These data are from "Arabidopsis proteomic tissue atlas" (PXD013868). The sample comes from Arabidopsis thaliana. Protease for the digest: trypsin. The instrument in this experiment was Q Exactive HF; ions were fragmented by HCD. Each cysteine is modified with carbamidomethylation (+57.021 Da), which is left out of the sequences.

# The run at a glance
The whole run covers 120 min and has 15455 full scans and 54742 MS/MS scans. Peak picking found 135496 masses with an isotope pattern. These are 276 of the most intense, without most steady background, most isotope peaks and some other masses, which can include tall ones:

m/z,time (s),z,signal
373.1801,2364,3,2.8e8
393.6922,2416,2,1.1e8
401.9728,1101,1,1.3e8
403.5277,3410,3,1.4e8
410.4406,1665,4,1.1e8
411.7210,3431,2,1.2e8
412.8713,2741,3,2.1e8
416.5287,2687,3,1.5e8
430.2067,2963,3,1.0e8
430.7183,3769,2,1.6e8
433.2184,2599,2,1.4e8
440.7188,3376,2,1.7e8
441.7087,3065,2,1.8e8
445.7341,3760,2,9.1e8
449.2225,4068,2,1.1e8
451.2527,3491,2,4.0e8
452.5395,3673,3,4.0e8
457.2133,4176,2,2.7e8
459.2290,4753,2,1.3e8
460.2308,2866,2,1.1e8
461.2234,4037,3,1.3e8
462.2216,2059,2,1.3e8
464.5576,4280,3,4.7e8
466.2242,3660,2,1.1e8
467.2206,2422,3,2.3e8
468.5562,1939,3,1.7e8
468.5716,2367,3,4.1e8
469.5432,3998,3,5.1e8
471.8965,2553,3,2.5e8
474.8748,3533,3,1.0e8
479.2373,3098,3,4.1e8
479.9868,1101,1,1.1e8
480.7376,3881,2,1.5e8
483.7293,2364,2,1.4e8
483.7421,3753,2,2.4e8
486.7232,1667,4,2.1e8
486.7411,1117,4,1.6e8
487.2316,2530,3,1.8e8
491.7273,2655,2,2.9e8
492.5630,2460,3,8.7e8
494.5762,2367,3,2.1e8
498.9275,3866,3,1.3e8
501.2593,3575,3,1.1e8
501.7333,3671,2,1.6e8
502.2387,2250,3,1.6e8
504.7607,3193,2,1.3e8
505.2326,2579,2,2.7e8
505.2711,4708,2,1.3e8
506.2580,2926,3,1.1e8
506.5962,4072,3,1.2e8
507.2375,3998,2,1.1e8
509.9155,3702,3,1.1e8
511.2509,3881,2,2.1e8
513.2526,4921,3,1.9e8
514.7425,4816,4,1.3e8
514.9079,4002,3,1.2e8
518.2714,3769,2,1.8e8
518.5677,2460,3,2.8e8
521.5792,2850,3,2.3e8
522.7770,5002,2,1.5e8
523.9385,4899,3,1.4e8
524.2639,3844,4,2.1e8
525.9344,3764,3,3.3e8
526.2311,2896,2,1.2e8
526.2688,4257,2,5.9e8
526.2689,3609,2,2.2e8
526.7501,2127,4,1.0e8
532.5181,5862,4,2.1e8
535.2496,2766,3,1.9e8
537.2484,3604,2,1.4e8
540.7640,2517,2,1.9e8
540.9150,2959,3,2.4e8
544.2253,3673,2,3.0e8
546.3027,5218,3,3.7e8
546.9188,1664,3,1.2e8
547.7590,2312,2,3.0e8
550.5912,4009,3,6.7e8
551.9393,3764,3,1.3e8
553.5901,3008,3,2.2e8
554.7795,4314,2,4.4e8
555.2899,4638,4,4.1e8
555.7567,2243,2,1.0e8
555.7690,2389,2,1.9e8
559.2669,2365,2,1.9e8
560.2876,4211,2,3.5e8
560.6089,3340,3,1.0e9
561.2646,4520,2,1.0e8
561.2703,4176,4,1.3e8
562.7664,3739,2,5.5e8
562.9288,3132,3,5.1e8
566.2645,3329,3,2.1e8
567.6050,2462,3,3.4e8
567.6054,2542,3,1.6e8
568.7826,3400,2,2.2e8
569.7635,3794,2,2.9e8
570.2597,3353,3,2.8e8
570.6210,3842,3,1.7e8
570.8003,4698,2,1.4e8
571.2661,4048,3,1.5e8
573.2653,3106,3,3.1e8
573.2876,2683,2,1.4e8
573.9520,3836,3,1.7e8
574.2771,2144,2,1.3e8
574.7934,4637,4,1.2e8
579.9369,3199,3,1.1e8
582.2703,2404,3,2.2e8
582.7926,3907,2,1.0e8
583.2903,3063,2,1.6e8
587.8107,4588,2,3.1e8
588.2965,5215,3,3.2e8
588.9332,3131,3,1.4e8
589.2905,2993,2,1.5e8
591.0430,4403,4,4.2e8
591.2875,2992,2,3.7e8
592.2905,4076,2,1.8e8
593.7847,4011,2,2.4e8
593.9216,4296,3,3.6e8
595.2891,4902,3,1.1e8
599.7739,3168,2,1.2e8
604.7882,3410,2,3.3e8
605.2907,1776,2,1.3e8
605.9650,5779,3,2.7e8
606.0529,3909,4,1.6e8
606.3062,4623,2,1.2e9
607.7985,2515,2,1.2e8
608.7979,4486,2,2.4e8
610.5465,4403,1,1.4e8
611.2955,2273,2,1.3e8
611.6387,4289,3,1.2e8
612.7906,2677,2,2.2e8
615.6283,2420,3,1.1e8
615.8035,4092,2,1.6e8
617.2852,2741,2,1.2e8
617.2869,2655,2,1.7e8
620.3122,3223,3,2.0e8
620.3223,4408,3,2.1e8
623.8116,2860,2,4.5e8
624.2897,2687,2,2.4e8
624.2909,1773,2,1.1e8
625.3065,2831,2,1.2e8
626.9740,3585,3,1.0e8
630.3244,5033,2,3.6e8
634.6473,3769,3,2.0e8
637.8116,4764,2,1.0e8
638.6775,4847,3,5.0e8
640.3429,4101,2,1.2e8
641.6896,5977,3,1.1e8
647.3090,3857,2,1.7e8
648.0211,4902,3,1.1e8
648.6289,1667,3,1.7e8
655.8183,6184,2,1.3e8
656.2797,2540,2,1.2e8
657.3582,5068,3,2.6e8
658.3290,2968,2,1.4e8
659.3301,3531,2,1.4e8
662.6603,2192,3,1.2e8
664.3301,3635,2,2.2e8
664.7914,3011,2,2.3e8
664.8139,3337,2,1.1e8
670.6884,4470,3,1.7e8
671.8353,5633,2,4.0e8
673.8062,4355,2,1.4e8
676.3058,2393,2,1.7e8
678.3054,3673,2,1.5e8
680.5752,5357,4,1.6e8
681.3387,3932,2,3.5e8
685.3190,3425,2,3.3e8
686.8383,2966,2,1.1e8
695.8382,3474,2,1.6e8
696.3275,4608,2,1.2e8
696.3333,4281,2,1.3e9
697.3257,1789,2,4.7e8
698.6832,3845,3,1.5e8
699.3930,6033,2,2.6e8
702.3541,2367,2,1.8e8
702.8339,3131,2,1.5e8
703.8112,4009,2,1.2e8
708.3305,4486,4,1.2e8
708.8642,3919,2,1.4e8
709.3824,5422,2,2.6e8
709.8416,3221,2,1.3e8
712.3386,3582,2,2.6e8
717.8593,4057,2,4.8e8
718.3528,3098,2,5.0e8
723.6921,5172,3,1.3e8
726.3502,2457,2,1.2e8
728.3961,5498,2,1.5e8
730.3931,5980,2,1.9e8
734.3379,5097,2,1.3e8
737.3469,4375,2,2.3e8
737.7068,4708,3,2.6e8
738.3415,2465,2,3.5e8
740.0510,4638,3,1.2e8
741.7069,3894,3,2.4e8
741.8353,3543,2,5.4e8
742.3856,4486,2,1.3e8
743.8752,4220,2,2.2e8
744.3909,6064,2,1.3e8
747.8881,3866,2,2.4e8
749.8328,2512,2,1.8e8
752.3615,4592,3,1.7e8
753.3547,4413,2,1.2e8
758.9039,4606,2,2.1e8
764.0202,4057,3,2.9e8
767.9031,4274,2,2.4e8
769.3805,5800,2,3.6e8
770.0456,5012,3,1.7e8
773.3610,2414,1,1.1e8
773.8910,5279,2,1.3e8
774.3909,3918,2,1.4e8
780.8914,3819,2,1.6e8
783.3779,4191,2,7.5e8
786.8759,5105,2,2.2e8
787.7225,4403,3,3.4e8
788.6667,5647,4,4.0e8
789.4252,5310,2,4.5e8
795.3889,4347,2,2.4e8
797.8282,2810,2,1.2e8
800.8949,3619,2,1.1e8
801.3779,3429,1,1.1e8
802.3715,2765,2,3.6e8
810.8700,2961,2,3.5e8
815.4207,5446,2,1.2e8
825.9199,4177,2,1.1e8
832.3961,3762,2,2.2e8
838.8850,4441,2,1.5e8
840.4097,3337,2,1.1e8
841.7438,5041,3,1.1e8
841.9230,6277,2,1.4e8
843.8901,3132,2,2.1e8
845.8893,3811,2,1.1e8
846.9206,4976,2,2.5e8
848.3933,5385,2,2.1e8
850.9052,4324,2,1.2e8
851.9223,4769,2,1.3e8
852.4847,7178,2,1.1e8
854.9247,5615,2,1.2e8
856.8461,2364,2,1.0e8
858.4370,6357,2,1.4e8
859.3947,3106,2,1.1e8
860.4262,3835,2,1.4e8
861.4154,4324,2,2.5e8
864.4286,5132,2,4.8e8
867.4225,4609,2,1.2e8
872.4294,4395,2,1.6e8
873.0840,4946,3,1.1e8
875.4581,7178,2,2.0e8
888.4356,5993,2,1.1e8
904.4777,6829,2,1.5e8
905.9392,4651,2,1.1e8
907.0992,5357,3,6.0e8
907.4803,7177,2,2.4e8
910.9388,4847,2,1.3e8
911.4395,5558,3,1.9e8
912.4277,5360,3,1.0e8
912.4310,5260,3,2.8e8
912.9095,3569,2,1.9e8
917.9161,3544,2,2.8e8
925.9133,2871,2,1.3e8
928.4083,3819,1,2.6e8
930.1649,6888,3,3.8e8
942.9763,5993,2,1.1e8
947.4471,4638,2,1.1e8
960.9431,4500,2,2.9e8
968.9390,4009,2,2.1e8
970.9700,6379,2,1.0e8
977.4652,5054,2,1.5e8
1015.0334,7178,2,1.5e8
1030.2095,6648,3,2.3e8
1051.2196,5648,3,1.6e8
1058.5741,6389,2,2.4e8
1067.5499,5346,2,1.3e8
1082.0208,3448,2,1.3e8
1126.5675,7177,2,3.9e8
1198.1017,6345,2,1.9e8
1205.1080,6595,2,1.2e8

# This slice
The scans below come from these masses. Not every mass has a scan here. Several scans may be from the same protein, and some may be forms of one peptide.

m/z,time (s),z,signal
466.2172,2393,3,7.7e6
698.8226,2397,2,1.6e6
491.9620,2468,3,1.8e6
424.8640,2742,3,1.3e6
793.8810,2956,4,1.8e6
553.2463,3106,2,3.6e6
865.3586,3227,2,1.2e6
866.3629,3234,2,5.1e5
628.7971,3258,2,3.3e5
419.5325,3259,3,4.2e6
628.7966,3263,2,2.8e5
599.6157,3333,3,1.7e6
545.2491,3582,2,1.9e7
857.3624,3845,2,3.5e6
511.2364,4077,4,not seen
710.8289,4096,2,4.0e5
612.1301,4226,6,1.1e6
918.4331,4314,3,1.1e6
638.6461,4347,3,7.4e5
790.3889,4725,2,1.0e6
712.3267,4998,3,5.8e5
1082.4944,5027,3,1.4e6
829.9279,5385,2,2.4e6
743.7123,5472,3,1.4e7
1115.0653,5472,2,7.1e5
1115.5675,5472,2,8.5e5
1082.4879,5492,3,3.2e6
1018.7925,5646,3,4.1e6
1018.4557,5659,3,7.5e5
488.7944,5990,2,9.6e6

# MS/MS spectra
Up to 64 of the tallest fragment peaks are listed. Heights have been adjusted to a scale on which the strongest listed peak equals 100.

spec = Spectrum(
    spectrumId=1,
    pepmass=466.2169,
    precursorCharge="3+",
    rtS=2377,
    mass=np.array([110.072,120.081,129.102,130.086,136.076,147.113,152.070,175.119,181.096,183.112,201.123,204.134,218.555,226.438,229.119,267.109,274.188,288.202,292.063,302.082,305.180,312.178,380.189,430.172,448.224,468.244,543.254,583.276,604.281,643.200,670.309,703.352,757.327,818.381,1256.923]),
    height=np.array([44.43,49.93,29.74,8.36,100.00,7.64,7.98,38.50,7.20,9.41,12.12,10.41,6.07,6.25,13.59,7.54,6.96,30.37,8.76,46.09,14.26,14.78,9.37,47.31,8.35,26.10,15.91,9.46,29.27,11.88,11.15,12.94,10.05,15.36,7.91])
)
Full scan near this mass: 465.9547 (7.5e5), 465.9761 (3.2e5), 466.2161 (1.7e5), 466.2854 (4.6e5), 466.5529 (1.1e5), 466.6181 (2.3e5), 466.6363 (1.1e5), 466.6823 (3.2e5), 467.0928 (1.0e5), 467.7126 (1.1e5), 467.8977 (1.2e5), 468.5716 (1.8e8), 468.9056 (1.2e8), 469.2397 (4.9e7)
Rank 1: YEHLPSSDYTGK (almost certain, 99%)
Source protein: hypothetical protein (AT9943_LOCUS20275, A0A7G2FAW0)
Fragment annotation: y1 = 147.113 | y2 = 204.134 | y3 = 305.180 | y4 = 468.244 | y5 = 583.276 | y6 = 670.309 | y7 = 757.327 | b3 = 430.172 | b4 = 543.254 | y1-18 = 129.102 | y1-17 = 130.086 | int(EH) = 267.109 | int(EHL) = 380.189 | imm. H = 110.072 | imm. Y = 136.076

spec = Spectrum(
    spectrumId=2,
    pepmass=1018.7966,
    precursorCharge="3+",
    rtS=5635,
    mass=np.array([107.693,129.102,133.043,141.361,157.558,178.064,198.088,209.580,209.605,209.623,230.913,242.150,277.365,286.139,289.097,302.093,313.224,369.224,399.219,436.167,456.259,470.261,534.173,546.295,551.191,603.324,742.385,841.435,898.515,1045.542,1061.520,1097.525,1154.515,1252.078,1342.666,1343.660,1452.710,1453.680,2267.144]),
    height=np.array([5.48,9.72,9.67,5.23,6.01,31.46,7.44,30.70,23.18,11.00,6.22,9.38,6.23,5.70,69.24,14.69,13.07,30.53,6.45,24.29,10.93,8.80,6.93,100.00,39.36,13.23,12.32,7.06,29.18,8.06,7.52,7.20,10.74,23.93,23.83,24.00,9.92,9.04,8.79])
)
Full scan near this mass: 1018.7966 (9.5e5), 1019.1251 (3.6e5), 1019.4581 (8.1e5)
Rank 1: CQFDPVNGGEMSQLEYHNCLKPPSVF as its M+1 isotope (about even, 50%); alternatively CQFDPVN(deam)GGEMSQLEYHNCLKPPSVF (less likely, 5%)
Source protein: Autophagy-related protein 18a (ATG18A, Q93VB2), if the peptide is right
Fragment annotation (best match): y5 = 546.295 | y22(2+) = 1252.078 | b2 = 289.097 | b3 = 436.167 | b4 = 551.191 | y11-18 = 1343.660 | b4-17 = 534.173 | a1 = 133.043 | int(QL) = 242.150

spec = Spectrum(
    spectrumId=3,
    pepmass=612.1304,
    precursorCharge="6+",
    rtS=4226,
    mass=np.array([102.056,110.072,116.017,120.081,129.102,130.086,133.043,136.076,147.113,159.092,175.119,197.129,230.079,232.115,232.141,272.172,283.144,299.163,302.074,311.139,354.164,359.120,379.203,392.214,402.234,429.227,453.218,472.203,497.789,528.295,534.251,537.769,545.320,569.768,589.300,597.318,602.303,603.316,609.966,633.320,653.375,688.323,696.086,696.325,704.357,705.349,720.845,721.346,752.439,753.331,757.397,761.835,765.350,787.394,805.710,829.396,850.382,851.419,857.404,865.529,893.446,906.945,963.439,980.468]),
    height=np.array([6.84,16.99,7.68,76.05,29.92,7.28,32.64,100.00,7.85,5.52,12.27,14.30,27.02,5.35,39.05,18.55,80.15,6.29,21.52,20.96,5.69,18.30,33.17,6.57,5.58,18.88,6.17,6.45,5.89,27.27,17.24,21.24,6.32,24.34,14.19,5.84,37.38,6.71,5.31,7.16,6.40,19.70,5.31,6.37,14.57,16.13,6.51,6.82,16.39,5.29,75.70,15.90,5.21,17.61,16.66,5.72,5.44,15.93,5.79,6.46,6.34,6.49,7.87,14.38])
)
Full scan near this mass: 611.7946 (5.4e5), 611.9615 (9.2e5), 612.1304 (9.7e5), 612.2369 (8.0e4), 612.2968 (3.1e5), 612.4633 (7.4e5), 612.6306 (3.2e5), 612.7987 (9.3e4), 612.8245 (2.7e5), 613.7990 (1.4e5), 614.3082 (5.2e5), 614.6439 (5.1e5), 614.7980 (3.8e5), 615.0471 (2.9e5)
Rank 1: KWNVCVVGTHDLYEHPHINDLAYM(ox)PANKDGR as its M+2 isotope (highly likely, 95%)
Source protein: Ferredoxin--nitrite reductase, chloroplastic (NIR1, Q39161)
Fragment annotation: y1 = 175.119 | y2 = 232.141 | y4(3+) = 159.092 | y5 = 589.300 | y7 = 757.397 | y7(2+) = 379.203 | y9(2+) = 534.251 | y10(2+) = 569.768 | y16(3+) = 609.966 | b3 = 429.227 | b4 = 528.295 | b5 = 688.323 | b6 = 787.394 | b12(2+) = 705.349 | b14(2+) = 851.419 | b20(3+) = 805.710 | y10-64(2+) = 537.769 | y15-17(2+) = 857.404 | int(ND) = 230.079 | imm. E = 102.056 | imm. H = 110.072 | imm. C(cam) = 133.043 | imm. Y = 136.076

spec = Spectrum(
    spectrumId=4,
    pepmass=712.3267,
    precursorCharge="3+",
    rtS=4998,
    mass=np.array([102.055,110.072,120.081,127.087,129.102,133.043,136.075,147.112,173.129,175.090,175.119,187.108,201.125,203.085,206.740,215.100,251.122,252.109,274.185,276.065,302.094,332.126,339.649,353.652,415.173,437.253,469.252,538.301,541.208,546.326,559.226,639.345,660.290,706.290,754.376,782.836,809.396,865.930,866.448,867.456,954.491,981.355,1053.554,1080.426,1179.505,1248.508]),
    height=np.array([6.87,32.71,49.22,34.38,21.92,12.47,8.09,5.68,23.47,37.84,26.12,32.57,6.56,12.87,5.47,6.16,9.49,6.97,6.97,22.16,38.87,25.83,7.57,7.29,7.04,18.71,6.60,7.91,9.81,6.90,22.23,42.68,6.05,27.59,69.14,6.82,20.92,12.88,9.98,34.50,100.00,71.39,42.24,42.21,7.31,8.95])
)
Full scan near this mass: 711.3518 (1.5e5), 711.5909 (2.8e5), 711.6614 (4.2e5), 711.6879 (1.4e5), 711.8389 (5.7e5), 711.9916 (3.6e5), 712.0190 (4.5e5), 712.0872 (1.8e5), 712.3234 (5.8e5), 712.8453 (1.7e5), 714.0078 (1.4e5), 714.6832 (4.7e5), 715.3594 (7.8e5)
Rank 1: HNYGSFCDVVSLDTTYVR as its M+2 isotope (almost certain, 99%)
Source protein: Protein FAR-RED ELONGATED HYPOCOTYL 3 (FHY3, Q9LIE5)
Fragment annotation: y1 = 175.119 | y2 = 274.185 | y3 = 437.253 | y4 = 538.301 | y5 = 639.345 | y6 = 754.376 | y7 = 867.456 | y8 = 954.491 | y9 = 1053.554 | b2 = 252.109 | b3 = 415.173 | b5 = 559.226 | b6 = 706.290 | b6(2+) = 353.652 | b8 = 981.355 | b9 = 1080.426 | b10 = 1179.505 | b5-18 = 541.208 | b11-18 = 1248.508 | int(SL-28) = 173.129 | int(VS) = 187.108 | int(SL) = 201.125 | int(CD) = 276.065 | imm. H = 110.072 | imm. F = 120.081 | imm. C(cam) = 133.043 | imm. Y = 136.075

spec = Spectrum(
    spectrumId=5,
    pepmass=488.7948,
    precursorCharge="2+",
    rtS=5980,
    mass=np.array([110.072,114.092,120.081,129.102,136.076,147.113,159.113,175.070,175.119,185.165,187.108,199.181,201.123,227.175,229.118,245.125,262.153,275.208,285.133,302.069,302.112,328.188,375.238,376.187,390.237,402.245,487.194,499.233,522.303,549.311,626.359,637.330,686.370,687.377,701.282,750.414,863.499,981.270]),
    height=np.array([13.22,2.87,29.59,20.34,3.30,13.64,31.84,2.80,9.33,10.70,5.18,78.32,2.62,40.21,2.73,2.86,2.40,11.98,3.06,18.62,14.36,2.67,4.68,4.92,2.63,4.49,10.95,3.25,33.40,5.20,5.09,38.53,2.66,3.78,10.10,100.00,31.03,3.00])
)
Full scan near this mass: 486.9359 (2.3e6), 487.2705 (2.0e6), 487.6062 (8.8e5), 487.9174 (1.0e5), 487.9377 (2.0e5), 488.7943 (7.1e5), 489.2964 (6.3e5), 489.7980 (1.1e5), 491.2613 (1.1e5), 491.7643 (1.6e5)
Rank 1: ILLDFLSR (almost certain, 99%)
Source protein: Protein FAR-RED ELONGATED HYPOCOTYL 3 (FHY3, Q9LIE5)
Fragment annotation: y1 = 175.119 | y2 = 262.153 | y3 = 375.238 | y4 = 522.303 | y5 = 637.330 | y6 = 750.414 | y7 = 863.499 | b2 = 227.175 | y2-17 = 245.125 | a2 = 199.181 | int(LS) = 201.123 | int(LD) = 229.118 | int(LDF) = 376.187 | imm. F = 120.081

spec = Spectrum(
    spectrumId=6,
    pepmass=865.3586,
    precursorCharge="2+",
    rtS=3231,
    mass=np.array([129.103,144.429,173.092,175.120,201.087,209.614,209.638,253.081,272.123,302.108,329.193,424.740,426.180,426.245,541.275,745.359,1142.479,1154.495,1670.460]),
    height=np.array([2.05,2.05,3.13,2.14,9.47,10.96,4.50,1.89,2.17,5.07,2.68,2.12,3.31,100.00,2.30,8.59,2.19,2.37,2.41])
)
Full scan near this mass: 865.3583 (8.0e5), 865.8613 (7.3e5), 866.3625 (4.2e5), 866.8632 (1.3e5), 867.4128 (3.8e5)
Rank 1: AEANDSSM(ox)YGFDPPGR (almost certain, 99%)
Source protein: Serine/threonine protein phosphatase 2A 57 kDa regulatory subunit B' alpha isoform (B'ALPHA, O04375)
Fragment annotation: y1 = 175.120 | y3 = 329.193 | y4 = 426.245 | y5 = 541.275 | y7 = 745.359 | y10 = 1142.479 | b2 = 201.087 | b3 = 272.123 | a2 = 173.092

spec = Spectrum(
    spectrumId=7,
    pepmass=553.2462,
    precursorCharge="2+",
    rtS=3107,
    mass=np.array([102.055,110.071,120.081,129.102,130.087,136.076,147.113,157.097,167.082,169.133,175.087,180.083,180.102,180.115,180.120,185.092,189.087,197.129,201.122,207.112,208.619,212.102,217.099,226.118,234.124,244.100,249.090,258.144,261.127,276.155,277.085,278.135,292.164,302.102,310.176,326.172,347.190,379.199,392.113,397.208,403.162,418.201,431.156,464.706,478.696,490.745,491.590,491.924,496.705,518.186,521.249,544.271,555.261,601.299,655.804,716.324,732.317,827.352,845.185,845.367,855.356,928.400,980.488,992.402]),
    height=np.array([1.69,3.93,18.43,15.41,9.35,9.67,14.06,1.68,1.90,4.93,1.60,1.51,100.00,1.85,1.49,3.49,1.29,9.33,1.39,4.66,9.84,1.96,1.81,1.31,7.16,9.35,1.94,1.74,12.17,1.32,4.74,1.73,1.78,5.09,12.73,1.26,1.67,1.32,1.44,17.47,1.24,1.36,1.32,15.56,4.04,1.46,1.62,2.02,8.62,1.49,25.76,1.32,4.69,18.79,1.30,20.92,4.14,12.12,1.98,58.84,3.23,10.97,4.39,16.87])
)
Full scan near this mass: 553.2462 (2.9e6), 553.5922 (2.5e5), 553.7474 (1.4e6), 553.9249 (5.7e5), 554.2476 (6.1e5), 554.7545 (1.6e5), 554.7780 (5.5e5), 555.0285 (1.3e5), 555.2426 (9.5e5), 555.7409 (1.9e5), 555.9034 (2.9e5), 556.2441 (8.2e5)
Rank 1: LM(ox)EDGFSYK (almost certain, 99%)
Source protein: Oleoyl-acyl carrier protein thioesterase 2, chloroplastic (FATA2, Q9SV64)
Fragment annotation: y1 = 147.113 | y2 = 310.176 | y3 = 397.208 | y4 = 544.271 | y5 = 601.299 | y6 = 716.324 | y7 = 845.367 | y8 = 992.402 | y8(2+) = 496.705 | b2 = 261.127 | y1-18 = 129.102 | y1-17 = 130.087 | y2-18 = 292.164 | y3-18 = 379.199 | y7-18 = 827.352 | y8-64 = 928.400 | y8-64(2+) = 464.706 | b2-64 = 197.129 | b3-64 = 326.172 | b7-64 = 732.317 | precursor-64(2+) = 521.249 | int(M(ox)E-28) = 249.090 | int(M(ox)E) = 277.085 | int(M(ox)ED) = 392.113 | imm. E = 102.055 | imm. F = 120.081 | imm. Y = 136.076

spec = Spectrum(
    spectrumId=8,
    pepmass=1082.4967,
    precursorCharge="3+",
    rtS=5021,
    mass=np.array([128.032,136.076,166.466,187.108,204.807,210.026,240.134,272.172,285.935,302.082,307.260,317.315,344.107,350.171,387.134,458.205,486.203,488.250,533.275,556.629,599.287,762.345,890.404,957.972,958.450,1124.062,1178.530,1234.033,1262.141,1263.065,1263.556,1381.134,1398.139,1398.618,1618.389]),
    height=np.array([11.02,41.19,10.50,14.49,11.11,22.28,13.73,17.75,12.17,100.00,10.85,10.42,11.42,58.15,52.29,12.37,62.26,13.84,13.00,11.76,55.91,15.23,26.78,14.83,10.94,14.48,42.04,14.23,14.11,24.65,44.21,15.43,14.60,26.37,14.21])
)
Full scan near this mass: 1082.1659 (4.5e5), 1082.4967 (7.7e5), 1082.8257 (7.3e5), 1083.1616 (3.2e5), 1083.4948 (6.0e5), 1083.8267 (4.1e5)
Rank 1: CPEVLYQPSM(ox)IGMENAGIHETTYNSIM(ox)K (less likely, 20%); alternatively CPEVLYQPSMIGM(ox)ENAGIHETTYNSIM(ox)K (less likely, 20%); alternatively CPEVLYQPSM(ox)IGM(ox)ENAGIHETTYNSIMK (less likely, 20%)
Source protein: Actin-1 (ACT1, P0CJ46), if the peptide is right
Fragment annotation (best match): y21(2+) = 1178.530 | b3 = 387.134 | b4 = 486.203 | b5 = 599.287 | b6 = 762.345 | b7 = 890.404 | y22-17(2+) = 1234.033 | a4 = 458.205 | imm. Y = 136.076

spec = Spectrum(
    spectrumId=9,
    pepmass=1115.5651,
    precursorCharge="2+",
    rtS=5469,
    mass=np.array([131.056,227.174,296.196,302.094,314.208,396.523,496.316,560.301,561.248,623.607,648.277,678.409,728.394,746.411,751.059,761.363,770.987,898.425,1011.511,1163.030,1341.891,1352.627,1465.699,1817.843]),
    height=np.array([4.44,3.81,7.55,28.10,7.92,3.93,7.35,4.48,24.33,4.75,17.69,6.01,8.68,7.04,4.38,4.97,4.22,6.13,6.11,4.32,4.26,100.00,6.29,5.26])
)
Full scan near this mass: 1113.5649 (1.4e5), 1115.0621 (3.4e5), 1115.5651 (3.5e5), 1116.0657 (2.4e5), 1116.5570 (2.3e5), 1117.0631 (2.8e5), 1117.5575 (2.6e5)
Rank 1: ILSVTYSIPEDLHLSPECR as its M+1 isotope (almost certain, 99%)
Source protein: Serine/threonine-protein kinase SRK2D (SRK2D, Q39192)
Fragment annotation: y4 = 561.248 | y5 = 648.277 | y6 = 761.363 | y7 = 898.425 | y8 = 1011.511 | y11 = 1352.627 | y12 = 1465.699 | b2 = 227.174 | b3 = 314.208 | b3-18 = 296.196 | b5-18 = 496.316 | b7-18 = 746.411

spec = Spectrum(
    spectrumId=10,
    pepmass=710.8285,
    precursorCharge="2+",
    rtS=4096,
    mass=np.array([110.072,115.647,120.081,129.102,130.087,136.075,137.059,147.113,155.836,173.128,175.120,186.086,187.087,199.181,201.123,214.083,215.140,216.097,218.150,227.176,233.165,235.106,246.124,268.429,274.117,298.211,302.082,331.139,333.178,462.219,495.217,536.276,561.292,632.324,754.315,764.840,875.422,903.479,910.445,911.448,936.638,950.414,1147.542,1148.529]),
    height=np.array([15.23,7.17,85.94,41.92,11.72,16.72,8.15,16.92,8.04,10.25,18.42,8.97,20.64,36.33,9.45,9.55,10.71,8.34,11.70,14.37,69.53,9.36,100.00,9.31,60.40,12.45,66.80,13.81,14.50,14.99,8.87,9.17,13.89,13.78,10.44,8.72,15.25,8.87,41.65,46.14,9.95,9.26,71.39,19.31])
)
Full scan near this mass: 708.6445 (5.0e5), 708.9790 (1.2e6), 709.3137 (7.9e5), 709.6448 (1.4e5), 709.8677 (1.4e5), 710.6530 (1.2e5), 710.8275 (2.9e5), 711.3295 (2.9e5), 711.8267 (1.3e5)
Rank 1: SWGGGTGWAVEDAK (almost certain, 99%)
Source protein: MA3 DOMAIN-CONTAINING TRANSLATION REGULATORY FACTOR 4 (MRF4, Q9STL9)
Fragment annotation: y1 = 147.113 | y2 = 218.150 | y3 = 333.178 | y4 = 462.219 | y5 = 561.292 | y6 = 632.324 | y8 = 875.422 | y12 = 1147.542 | b2 = 274.117 | b3 = 331.139 | y1-18 = 129.102 | y1-17 = 130.087 | y2-17 = 201.123 | a2 = 246.124 | int(GGT) = 216.097

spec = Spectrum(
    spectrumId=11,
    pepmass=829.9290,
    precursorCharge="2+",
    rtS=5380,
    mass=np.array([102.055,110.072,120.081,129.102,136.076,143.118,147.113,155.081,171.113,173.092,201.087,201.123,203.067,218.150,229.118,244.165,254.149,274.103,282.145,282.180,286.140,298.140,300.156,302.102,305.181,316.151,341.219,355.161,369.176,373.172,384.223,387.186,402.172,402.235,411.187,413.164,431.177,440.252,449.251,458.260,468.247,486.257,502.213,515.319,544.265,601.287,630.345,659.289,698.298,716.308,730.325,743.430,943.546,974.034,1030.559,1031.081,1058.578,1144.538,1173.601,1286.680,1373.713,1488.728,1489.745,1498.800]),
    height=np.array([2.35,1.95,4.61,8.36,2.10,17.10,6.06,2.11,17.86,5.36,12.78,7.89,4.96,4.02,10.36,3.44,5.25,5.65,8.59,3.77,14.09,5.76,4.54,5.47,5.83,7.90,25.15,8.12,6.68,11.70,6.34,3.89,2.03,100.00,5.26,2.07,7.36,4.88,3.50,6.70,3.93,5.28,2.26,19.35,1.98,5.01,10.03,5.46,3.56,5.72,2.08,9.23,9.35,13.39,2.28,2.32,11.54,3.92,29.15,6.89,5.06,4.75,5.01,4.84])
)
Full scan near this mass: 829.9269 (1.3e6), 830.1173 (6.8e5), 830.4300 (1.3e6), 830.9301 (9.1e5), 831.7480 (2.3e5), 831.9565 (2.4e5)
Rank 1: VADSLDDLSLDIPSAK (almost certain, 99%)
Source protein: MA3 DOMAIN-CONTAINING TRANSLATION REGULATORY FACTOR 4 (MRF4, Q9STL9)
Fragment annotation: y1 = 147.113 | y2 = 218.150 | y3 = 305.181 | y4 = 402.235 | y5 = 515.319 | y6 = 630.345 | y7 = 743.430 | y9 = 943.546 | y10 = 1058.578 | y11 = 1173.601 | y12 = 1286.680 | y13 = 1373.713 | b2 = 171.113 | b3 = 286.140 | b4 = 373.172 | b5 = 486.257 | b6 = 601.287 | b7 = 716.308 | b11 = 1144.538 | y1-18 = 129.102 | y2-17 = 201.123 | y4-18 = 384.223 | b4-18 = 355.161 | b5-18 = 468.247 | b7-18 = 698.298 | a2 = 143.118 | a5 = 458.260 | int(DS) = 203.067 | int(LD) = 229.118 | int(ADS) = 274.103 | int(DSL-18) = 298.140 | int(DSL) = 316.151 | int(ADSL) = 387.186 | int(DSLD) = 431.177

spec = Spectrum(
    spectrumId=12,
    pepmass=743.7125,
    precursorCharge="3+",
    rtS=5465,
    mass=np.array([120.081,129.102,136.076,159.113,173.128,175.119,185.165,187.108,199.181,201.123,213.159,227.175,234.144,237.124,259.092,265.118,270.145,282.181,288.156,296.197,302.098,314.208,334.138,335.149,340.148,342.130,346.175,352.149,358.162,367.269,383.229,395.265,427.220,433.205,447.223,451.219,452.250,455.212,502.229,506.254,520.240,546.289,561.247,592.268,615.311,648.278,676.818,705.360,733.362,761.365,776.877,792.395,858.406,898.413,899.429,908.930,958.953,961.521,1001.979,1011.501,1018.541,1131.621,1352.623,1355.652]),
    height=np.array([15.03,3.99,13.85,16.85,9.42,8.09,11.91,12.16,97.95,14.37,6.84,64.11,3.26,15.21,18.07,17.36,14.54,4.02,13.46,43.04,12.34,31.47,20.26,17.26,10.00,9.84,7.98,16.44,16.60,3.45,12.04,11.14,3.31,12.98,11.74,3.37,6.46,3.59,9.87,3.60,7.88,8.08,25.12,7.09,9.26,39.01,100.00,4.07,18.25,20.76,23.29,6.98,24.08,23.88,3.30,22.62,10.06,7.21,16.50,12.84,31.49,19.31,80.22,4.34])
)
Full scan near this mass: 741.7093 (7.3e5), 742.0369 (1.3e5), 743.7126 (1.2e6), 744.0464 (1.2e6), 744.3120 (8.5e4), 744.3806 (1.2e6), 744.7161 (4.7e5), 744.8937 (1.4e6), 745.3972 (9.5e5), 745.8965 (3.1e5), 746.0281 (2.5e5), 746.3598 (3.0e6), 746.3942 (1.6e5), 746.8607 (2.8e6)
Rank 1: ILSVTYSIPEDLHLSPECR (almost certain, 99%)
Source protein: Serine/threonine-protein kinase SRK2D (SRK2D, Q39192)
Fragment annotation: y1 = 175.119 | y2 = 335.149 | y4 = 561.247 | y5 = 648.278 | y6 = 761.365 | y7 = 898.413 | y8 = 1011.501 | y8(2+) = 506.254 | y11 = 1352.623 | y11(2+) = 676.818 | y12(2+) = 733.362 | y13(2+) = 776.877 | y14(2+) = 858.406 | y15(2+) = 908.930 | y17(2+) = 1001.979 | b2 = 227.175 | b3 = 314.208 | b3-18 = 296.197 | b4-18 = 395.265 | a2 = 199.181 | int(SV-28) = 159.113 | int(LS-28) = 173.128 | int(SV) = 187.108 | int(LS) = 201.123 | int(TY-28) = 237.124 | int(TY) = 265.118 | int(SVT-18) = 270.145 | int(SVT) = 288.156 | int(TYS-18) = 334.138 | int(EDL-18) = 340.148 | int(PED) = 342.130 | int(TYS) = 352.149 | int(EDL) = 358.162 | int(SIPE) = 427.220 | int(SVTY) = 451.219 | int(IPED) = 455.212 | int(PEDLH) = 592.268 | int(PEDLHL) = 705.360 | imm. Y = 136.076

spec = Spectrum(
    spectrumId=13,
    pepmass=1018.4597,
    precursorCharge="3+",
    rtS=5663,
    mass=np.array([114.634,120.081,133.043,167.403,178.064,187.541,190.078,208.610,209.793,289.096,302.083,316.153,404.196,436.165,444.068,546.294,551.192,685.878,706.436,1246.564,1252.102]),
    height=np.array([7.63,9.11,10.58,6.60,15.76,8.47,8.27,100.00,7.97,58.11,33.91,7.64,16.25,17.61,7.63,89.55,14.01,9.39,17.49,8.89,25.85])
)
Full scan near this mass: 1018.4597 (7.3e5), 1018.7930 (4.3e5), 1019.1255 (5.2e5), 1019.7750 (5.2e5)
Rank 1: CQFDPVNGGEMSQLEYHNCLKPPSVF (about even, 60%)
Source protein: Autophagy-related protein 18a (ATG18A, Q93VB2), if the peptide is right
Fragment annotation: y5 = 546.294 | y22(2+) = 1252.102 | b2 = 289.096 | b3 = 436.165 | b4 = 551.192 | a1 = 133.043 | imm. F = 120.081

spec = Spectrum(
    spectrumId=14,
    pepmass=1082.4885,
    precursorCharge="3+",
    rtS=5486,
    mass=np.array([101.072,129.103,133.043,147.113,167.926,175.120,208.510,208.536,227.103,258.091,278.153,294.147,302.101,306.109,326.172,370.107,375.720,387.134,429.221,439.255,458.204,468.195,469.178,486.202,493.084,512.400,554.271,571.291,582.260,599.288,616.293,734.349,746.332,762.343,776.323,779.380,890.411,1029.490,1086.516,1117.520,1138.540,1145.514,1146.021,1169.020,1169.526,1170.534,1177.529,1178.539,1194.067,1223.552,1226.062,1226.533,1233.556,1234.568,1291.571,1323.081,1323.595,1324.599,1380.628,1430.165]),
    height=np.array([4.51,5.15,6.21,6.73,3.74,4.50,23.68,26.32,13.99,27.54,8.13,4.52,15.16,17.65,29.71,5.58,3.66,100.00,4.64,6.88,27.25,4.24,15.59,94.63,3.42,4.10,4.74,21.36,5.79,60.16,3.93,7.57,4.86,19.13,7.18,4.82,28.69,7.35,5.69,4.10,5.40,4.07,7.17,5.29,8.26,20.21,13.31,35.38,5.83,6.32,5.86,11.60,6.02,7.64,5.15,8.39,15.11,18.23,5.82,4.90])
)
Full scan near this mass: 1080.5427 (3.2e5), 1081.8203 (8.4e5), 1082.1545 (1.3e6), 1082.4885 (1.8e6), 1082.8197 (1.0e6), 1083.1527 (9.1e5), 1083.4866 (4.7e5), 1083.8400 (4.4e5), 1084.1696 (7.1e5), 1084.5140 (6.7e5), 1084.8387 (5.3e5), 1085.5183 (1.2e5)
Rank 1: CPEVLYQPSM(ox)IGM(ox)ENAGIHETTYNSIMK (highly likely, 85%)
Source protein: Actin-1 (ACT1, P0CJ46)
Fragment annotation: y1 = 147.113 | y2 = 278.153 | y9 = 1086.516 | y21(2+) = 1178.539 | y24(2+) = 1380.628 | y25(2+) = 1430.165 | b2 = 258.091 | b3 = 387.134 | b4 = 486.202 | b5 = 599.288 | b6 = 762.343 | b7 = 890.411 | y1-18 = 129.103 | y21-18(2+) = 1169.526 | y22-18(2+) = 1233.556 | b4-18 = 468.195 | a1 = 133.043 | a4 = 458.204 | a5 = 571.291 | int(PE) = 227.103 | int(PEV) = 326.172 | int(PEVL) = 439.255 | imm. Q = 101.072

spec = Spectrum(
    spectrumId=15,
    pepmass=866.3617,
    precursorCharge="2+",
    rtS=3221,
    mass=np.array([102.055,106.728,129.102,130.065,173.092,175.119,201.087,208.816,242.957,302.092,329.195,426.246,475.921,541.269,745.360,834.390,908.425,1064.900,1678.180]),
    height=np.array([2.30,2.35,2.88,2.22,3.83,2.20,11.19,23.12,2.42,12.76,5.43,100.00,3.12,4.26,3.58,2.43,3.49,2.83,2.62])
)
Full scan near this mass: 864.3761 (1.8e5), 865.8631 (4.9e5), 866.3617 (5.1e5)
Rank 1: AEANDSSM(ox)YGFDPPGR as its M+2 isotope (highly likely, 90%)
Source protein: Serine/threonine protein phosphatase 2A 57 kDa regulatory subunit B' alpha isoform (B'ALPHA, O04375)
Fragment annotation: y1 = 175.119 | y3 = 329.195 | y4 = 426.246 | y5 = 541.269 | y7 = 745.360 | y8 = 908.425 | b2 = 201.087 | a2 = 173.092 | imm. E = 102.055

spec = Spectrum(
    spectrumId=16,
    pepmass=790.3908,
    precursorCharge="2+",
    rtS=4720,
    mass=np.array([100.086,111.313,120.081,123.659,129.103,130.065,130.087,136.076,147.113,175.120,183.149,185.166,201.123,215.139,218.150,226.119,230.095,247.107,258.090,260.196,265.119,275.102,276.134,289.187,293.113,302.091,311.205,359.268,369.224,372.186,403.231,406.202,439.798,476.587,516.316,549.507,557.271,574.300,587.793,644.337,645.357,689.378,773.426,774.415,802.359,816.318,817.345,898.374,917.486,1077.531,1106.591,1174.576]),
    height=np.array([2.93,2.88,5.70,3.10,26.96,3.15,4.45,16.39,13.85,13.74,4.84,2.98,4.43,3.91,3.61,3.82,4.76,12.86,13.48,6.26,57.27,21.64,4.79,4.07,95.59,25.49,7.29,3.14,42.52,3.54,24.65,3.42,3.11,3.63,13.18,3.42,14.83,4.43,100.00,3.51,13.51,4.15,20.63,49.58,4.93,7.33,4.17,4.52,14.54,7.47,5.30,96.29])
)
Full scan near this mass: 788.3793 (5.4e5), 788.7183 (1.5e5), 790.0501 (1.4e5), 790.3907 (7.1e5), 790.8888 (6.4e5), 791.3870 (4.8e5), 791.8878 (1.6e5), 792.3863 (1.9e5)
Rank 1: EYIPCLDNTDVIK (almost certain, 99%)
Source protein: Probable methyltransferase PMT11 (At2g39750, O22285)
Fragment annotation: y1 = 147.113 | y2 = 260.196 | y3 = 359.268 | y6 = 689.378 | y8 = 917.486 | y9 = 1077.531 | y10 = 1174.576 | y10(2+) = 587.793 | y11(2+) = 644.337 | b2 = 293.113 | b3 = 406.202 | y1-18 = 129.103 | y1-17 = 130.087 | b2-18 = 275.102 | a2 = 265.119 | int(PC-28) = 230.095 | int(PC) = 258.090 | imm. Y = 136.076

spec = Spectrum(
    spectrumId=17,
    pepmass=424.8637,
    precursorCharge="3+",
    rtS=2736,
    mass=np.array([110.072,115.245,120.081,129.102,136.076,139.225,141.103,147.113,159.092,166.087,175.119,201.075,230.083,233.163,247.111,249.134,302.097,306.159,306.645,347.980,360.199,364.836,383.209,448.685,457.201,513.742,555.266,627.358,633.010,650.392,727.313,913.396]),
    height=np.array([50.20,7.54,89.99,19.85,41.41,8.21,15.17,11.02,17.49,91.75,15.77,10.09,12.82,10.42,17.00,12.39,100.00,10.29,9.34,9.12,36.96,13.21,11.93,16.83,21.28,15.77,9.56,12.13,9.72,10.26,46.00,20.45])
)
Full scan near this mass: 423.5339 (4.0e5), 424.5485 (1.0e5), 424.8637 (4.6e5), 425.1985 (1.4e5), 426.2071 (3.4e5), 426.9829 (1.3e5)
Rank 1: VM(ox)IWDDHQGR (almost certain, 99%)
Source protein: Autophagy-related protein 18a (ATG18A, Q93VB2)
Fragment annotation: y1 = 175.119 | y4(2+) = 249.134 | y5(2+) = 306.645 | y6 = 727.313 | y8(2+) = 513.742 | b2 = 247.111 | b3 = 360.199 | b7 = 913.396 | b7(2+) = 457.201 | y7-17(2+) = 448.685 | imm. H = 110.072 | imm. W = 159.092

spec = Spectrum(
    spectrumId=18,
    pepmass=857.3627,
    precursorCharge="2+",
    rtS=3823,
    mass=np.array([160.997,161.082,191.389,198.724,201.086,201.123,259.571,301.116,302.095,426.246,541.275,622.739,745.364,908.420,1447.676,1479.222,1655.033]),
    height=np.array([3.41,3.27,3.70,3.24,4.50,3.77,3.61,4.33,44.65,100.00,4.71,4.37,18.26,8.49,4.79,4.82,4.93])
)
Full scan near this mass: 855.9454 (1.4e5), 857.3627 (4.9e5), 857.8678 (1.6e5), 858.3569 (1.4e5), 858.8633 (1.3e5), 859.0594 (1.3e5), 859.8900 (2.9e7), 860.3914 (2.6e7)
Against scan 6, the neutral mass is about 15.99 Da lighter. The peaks in common include that scan's b2, y4, y5 and y7.
Rank 1: AEANDSSMYGFDPPGR (highly likely, 90%)
Source protein: Serine/threonine protein phosphatase 2A 57 kDa regulatory subunit B' alpha isoform (B'ALPHA, O04375)
Fragment annotation: y4 = 426.246 | y5 = 541.275 | y7 = 745.364 | y8 = 908.420 | b2 = 201.086 | int(AND) = 301.116

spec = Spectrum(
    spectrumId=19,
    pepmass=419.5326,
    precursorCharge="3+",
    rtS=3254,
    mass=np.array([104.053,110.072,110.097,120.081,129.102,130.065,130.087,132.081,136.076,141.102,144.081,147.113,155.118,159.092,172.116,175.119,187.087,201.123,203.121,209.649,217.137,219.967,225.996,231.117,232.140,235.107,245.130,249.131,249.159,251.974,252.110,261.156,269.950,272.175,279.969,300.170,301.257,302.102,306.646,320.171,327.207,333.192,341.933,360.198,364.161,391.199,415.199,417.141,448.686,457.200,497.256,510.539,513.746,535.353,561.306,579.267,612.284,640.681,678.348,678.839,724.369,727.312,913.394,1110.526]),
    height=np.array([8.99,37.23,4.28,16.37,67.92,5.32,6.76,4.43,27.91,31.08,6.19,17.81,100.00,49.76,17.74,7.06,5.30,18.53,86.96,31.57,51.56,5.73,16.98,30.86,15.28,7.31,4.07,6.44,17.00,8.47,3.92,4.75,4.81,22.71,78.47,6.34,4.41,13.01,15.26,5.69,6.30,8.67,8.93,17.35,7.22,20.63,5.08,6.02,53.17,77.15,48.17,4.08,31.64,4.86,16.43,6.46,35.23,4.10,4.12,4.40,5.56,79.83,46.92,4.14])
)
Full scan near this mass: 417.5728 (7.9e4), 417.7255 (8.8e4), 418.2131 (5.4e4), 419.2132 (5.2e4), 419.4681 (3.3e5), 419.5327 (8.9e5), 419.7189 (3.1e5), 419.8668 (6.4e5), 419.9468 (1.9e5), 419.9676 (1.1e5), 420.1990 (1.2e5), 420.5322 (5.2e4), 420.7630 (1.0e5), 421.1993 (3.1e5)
Relative to scan 17, the neutral mass is about 15.99 Da lighter. Shared peaks include scan 17's y1, y4(2+), y5(2+), y6 and y8(2+). Shifted by that mass: that scan's b2 to 231.117.
Rank 1: VMIWDDHQGR (almost certain, 99%)
Source protein: Autophagy-related protein 18a (ATG18A, Q93VB2)
Fragment annotation: y1 = 175.119 | y2 = 232.140 | y3 = 360.198 | y4 = 497.256 | y4(2+) = 249.131 | y5 = 612.284 | y5(2+) = 306.646 | y6 = 727.312 | y6(2+) = 364.161 | y7 = 913.394 | y7(2+) = 457.200 | y8(2+) = 513.746 | y9(2+) = 579.267 | b2 = 231.117 | y7-17(2+) = 448.686 | a2 = 203.121 | int(MI-28) = 217.137 | int(MI) = 245.130 | int(IW-28) = 272.175 | int(IW) = 300.170 | int(IWD) = 415.199 | int(WDD) = 417.141 | imm. M = 104.053 | imm. H = 110.072 | imm. W = 159.092

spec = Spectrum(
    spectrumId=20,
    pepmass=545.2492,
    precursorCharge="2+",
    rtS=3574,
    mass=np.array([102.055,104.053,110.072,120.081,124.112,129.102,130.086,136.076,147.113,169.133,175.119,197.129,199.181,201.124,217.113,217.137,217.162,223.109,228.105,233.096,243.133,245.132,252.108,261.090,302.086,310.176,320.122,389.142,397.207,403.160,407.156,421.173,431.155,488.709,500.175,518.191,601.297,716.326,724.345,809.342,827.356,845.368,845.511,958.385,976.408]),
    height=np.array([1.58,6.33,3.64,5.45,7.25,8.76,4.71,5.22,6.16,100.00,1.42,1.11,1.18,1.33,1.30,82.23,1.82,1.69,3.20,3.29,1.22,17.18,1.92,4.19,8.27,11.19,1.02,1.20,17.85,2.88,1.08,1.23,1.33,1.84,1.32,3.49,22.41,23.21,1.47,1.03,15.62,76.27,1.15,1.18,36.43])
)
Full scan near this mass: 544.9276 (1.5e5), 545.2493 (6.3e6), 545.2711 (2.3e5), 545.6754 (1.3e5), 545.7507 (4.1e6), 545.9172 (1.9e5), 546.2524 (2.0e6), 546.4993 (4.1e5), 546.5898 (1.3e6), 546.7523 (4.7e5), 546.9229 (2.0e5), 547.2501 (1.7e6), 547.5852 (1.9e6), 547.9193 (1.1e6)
Compared with scan 7, this peptide measures about 15.99 Da lighter. Shared peaks include scan 7's y1, y2, y3, y5, y6 and y7. Shifted by that mass, divided by the ion's charge: scan 7's b2 to 245.132, y8 to 976.408, y8(2+) to 488.709.
Rank 1: LMEDGFSYK (almost certain, 99%)
Source protein: Oleoyl-acyl carrier protein thioesterase 2, chloroplastic (FATA2, Q9SV64)
Fragment annotation: y1 = 147.113 | y2 = 310.176 | y3 = 397.207 | y5 = 601.297 | y6 = 716.326 | y7 = 845.368 | y8 = 976.408 | y8(2+) = 488.709 | b2 = 245.132 | y1-18 = 129.102 | y1-17 = 130.086 | y7-18 = 827.356 | a2 = 217.137 | int(ME-28) = 233.096 | int(ME) = 261.090 | int(DGF) = 320.122 | int(DGFS) = 407.156 | imm. E = 102.055 | imm. M = 104.053 | imm. F = 120.081 | imm. Y = 136.076

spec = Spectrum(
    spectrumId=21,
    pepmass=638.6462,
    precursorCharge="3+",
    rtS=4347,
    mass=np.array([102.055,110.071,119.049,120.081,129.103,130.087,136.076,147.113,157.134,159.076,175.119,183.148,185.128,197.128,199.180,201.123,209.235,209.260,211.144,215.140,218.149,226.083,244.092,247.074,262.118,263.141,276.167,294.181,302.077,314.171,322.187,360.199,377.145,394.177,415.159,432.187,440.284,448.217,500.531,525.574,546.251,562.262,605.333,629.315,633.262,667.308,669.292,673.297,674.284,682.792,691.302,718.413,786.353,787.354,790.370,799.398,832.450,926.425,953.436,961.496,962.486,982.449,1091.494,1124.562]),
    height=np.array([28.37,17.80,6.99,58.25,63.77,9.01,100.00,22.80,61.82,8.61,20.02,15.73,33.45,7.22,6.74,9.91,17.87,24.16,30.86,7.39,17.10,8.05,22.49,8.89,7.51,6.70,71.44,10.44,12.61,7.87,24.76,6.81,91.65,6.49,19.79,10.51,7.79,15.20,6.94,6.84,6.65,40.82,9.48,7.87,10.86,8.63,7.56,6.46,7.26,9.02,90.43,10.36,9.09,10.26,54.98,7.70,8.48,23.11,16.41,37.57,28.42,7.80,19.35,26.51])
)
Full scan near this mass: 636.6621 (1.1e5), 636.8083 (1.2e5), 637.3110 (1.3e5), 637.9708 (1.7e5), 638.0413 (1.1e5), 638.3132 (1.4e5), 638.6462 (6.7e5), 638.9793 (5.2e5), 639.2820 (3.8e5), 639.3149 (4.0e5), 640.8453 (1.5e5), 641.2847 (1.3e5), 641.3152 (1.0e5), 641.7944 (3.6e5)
Rank 1: KISEFLNEYVENGDTR (almost certain, 99%)
Source protein: MA3 DOMAIN-CONTAINING TRANSLATION REGULATORY FACTOR 4 (MRF4, Q9STL9)
Fragment annotation: y1 = 175.119 | y2 = 276.167 | y4 = 448.217 | y5 = 562.262 | y6 = 691.302 | y7 = 790.370 | y8 = 953.436 | b5 = 605.333 | b6 = 718.413 | b7 = 832.450 | b8 = 961.496 | b9 = 1124.562 | y6-18 = 673.297 | y6-17 = 674.284 | int(IS) = 201.123 | int(NE-18) = 226.083 | int(NE) = 244.092 | int(YV) = 263.141 | imm. E = 102.055 | imm. F = 120.081 | imm. Y = 136.076

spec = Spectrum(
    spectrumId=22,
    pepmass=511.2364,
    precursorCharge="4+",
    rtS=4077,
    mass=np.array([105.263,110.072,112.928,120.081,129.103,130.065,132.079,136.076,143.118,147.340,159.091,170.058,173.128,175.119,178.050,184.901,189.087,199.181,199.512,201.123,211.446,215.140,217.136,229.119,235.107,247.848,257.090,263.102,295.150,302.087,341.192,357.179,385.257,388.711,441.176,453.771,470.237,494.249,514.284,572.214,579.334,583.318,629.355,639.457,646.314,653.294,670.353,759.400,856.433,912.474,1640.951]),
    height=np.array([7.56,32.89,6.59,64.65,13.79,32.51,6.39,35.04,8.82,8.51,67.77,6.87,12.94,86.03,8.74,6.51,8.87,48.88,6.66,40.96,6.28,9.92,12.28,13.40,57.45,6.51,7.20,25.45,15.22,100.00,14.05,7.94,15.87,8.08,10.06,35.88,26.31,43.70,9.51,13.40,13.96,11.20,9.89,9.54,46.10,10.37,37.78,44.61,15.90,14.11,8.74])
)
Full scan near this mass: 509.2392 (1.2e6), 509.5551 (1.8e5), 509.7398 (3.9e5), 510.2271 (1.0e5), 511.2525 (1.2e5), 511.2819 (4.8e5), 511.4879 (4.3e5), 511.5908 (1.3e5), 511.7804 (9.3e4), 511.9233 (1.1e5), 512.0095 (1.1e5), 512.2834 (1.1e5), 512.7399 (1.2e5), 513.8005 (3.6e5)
Rank 1: TSDHMPTEISSWSLEGHK (highly likely, 90%)
Source protein: Regulator of Vps4 activity in the MVB pathway protein (ISTL4, F4JNM2)
Fragment annotation: y3 = 341.192 | y4 = 470.237 | y5 = 583.318 | y6 = 670.353 | y7 = 856.433 | b2 = 189.087 | b4 = 441.176 | b5 = 572.214 | y1-18 = 129.103 | imm. H = 110.072 | imm. W = 159.091

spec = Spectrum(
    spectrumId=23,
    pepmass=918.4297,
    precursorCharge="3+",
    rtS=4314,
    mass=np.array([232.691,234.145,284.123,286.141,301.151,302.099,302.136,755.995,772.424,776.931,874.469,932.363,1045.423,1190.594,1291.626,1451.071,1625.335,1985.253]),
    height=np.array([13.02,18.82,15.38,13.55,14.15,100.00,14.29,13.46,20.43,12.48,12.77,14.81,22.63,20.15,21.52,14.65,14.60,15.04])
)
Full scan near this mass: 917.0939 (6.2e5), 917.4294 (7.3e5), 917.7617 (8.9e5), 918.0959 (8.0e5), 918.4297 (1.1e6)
Rank 1: RECQQDDIVDSLTTSETPNEVVSK as its M+3 isotope (highly likely, 90%)
Source protein: Oleoyl-acyl carrier protein thioesterase 2, chloroplastic (FATA2, Q9SV64)
Fragment annotation: y2 = 234.145 | y7 = 772.424 | y11 = 1190.594 | y12 = 1291.626 | b7 = 932.363 | b8 = 1045.423 | int(VDS-18) = 284.123 | int(VDS) = 302.136

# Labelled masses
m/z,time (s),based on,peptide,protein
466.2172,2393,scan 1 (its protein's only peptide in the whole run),YEHLPSSDYTGK,hypothetical protein (A0A7G2FAW0) (rests on one peptide)
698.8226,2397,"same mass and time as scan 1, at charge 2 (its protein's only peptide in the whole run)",YEHLPSSDYTGK,hypothetical protein (A0A7G2FAW0) (rests on one peptide)
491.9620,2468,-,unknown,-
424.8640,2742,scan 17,VM(ox)IWDDHQGR,ATG18A
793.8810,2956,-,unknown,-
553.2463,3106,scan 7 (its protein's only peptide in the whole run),LM(ox)EDGFSYK,FATA2 (rests on one peptide)
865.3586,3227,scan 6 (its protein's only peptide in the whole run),AEANDSSM(ox)YGFDPPGR,B'ALPHA (rests on one peptide)
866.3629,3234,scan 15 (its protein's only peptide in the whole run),AEANDSSM(ox)YGFDPPGR as its M+2 isotope,B'ALPHA (rests on one peptide)
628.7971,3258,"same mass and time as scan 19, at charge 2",VMIWDDHQGR,ATG18A
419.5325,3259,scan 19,VMIWDDHQGR,ATG18A
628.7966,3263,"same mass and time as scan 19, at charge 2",VMIWDDHQGR,ATG18A
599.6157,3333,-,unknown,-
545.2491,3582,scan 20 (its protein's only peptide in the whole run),LMEDGFSYK,FATA2 (rests on one peptide)
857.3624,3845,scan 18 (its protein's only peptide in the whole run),AEANDSSMYGFDPPGR,B'ALPHA (rests on one peptide)
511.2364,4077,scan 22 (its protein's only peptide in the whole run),TSDHMPTEISSWSLEGHK,ISTL4 (rests on one peptide)
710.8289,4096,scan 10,SWGGGTGWAVEDAK,MRF4
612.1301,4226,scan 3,KWNVCVVGTHDLYEHPHINDLAYM(ox)PANKDGR as its M+2 isotope,NIR1
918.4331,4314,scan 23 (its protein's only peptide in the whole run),RECQQDDIVDSLTTSETPNEVVSK as its M+3 isotope,FATA2 (rests on one peptide)
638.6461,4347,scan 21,KISEFLNEYVENGDTR,MRF4
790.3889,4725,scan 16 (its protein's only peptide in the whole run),EYIPCLDNTDVIK,At2g39750 (rests on one peptide)
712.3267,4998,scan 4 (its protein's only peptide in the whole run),HNYGSFCDVVSLDTTYVR as its M+2 isotope,FHY3 (rests on one peptide)
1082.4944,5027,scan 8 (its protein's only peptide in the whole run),CPEVLYQPSM(ox)IGMENAGIHETTYNSIM(ox)K (only a guess),"ACT1, if the peptide is right (rests on one peptide)"
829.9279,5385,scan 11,VADSLDDLSLDIPSAK,MRF4
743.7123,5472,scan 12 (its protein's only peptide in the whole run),ILSVTYSIPEDLHLSPECR,SRK2D (rests on one peptide)
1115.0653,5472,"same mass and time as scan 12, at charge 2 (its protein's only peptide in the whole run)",ILSVTYSIPEDLHLSPECR,SRK2D (rests on one peptide)
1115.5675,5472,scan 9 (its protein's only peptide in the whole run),ILSVTYSIPEDLHLSPECR as its M+1 isotope,SRK2D (rests on one peptide)
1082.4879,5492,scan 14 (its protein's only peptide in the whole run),CPEVLYQPSM(ox)IGM(ox)ENAGIHETTYNSIMK,ACT1 (rests on one peptide)
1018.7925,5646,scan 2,CQFDPVNGGEMSQLEYHNCLKPPSVF as its M+1 isotope (uncertain),"ATG18A, if the peptide is right"
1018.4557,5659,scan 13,CQFDPVNGGEMSQLEYHNCLKPPSVF (uncertain),"ATG18A, if the peptide is right"
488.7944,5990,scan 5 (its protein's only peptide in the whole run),ILLDFLSR,FHY3 (rests on one peptide)

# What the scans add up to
- Scans 4 and 5: 2 peptides of Protein FAR-RED ELONGATED HYPOCOTYL 3 (FHY3, Q9LIE5). These scans cover residues 237-244 and 276-293 of its 839 residues.
- Scans 7, 20 and 23: 2 peptides of Oleoyl-acyl carrier protein thioesterase 2, chloroplastic (FATA2, Q9SV64). These scans cover residues 76-84 and 298-321 of its 367 residues.
- Scans 10, 11 and 21: 3 peptides of MA3 DOMAIN-CONTAINING TRANSLATION REGULATORY FACTOR 4 (MRF4, Q9STL9). These scans cover residues 224-239, 300-315 and 503-516 of its 633 residues.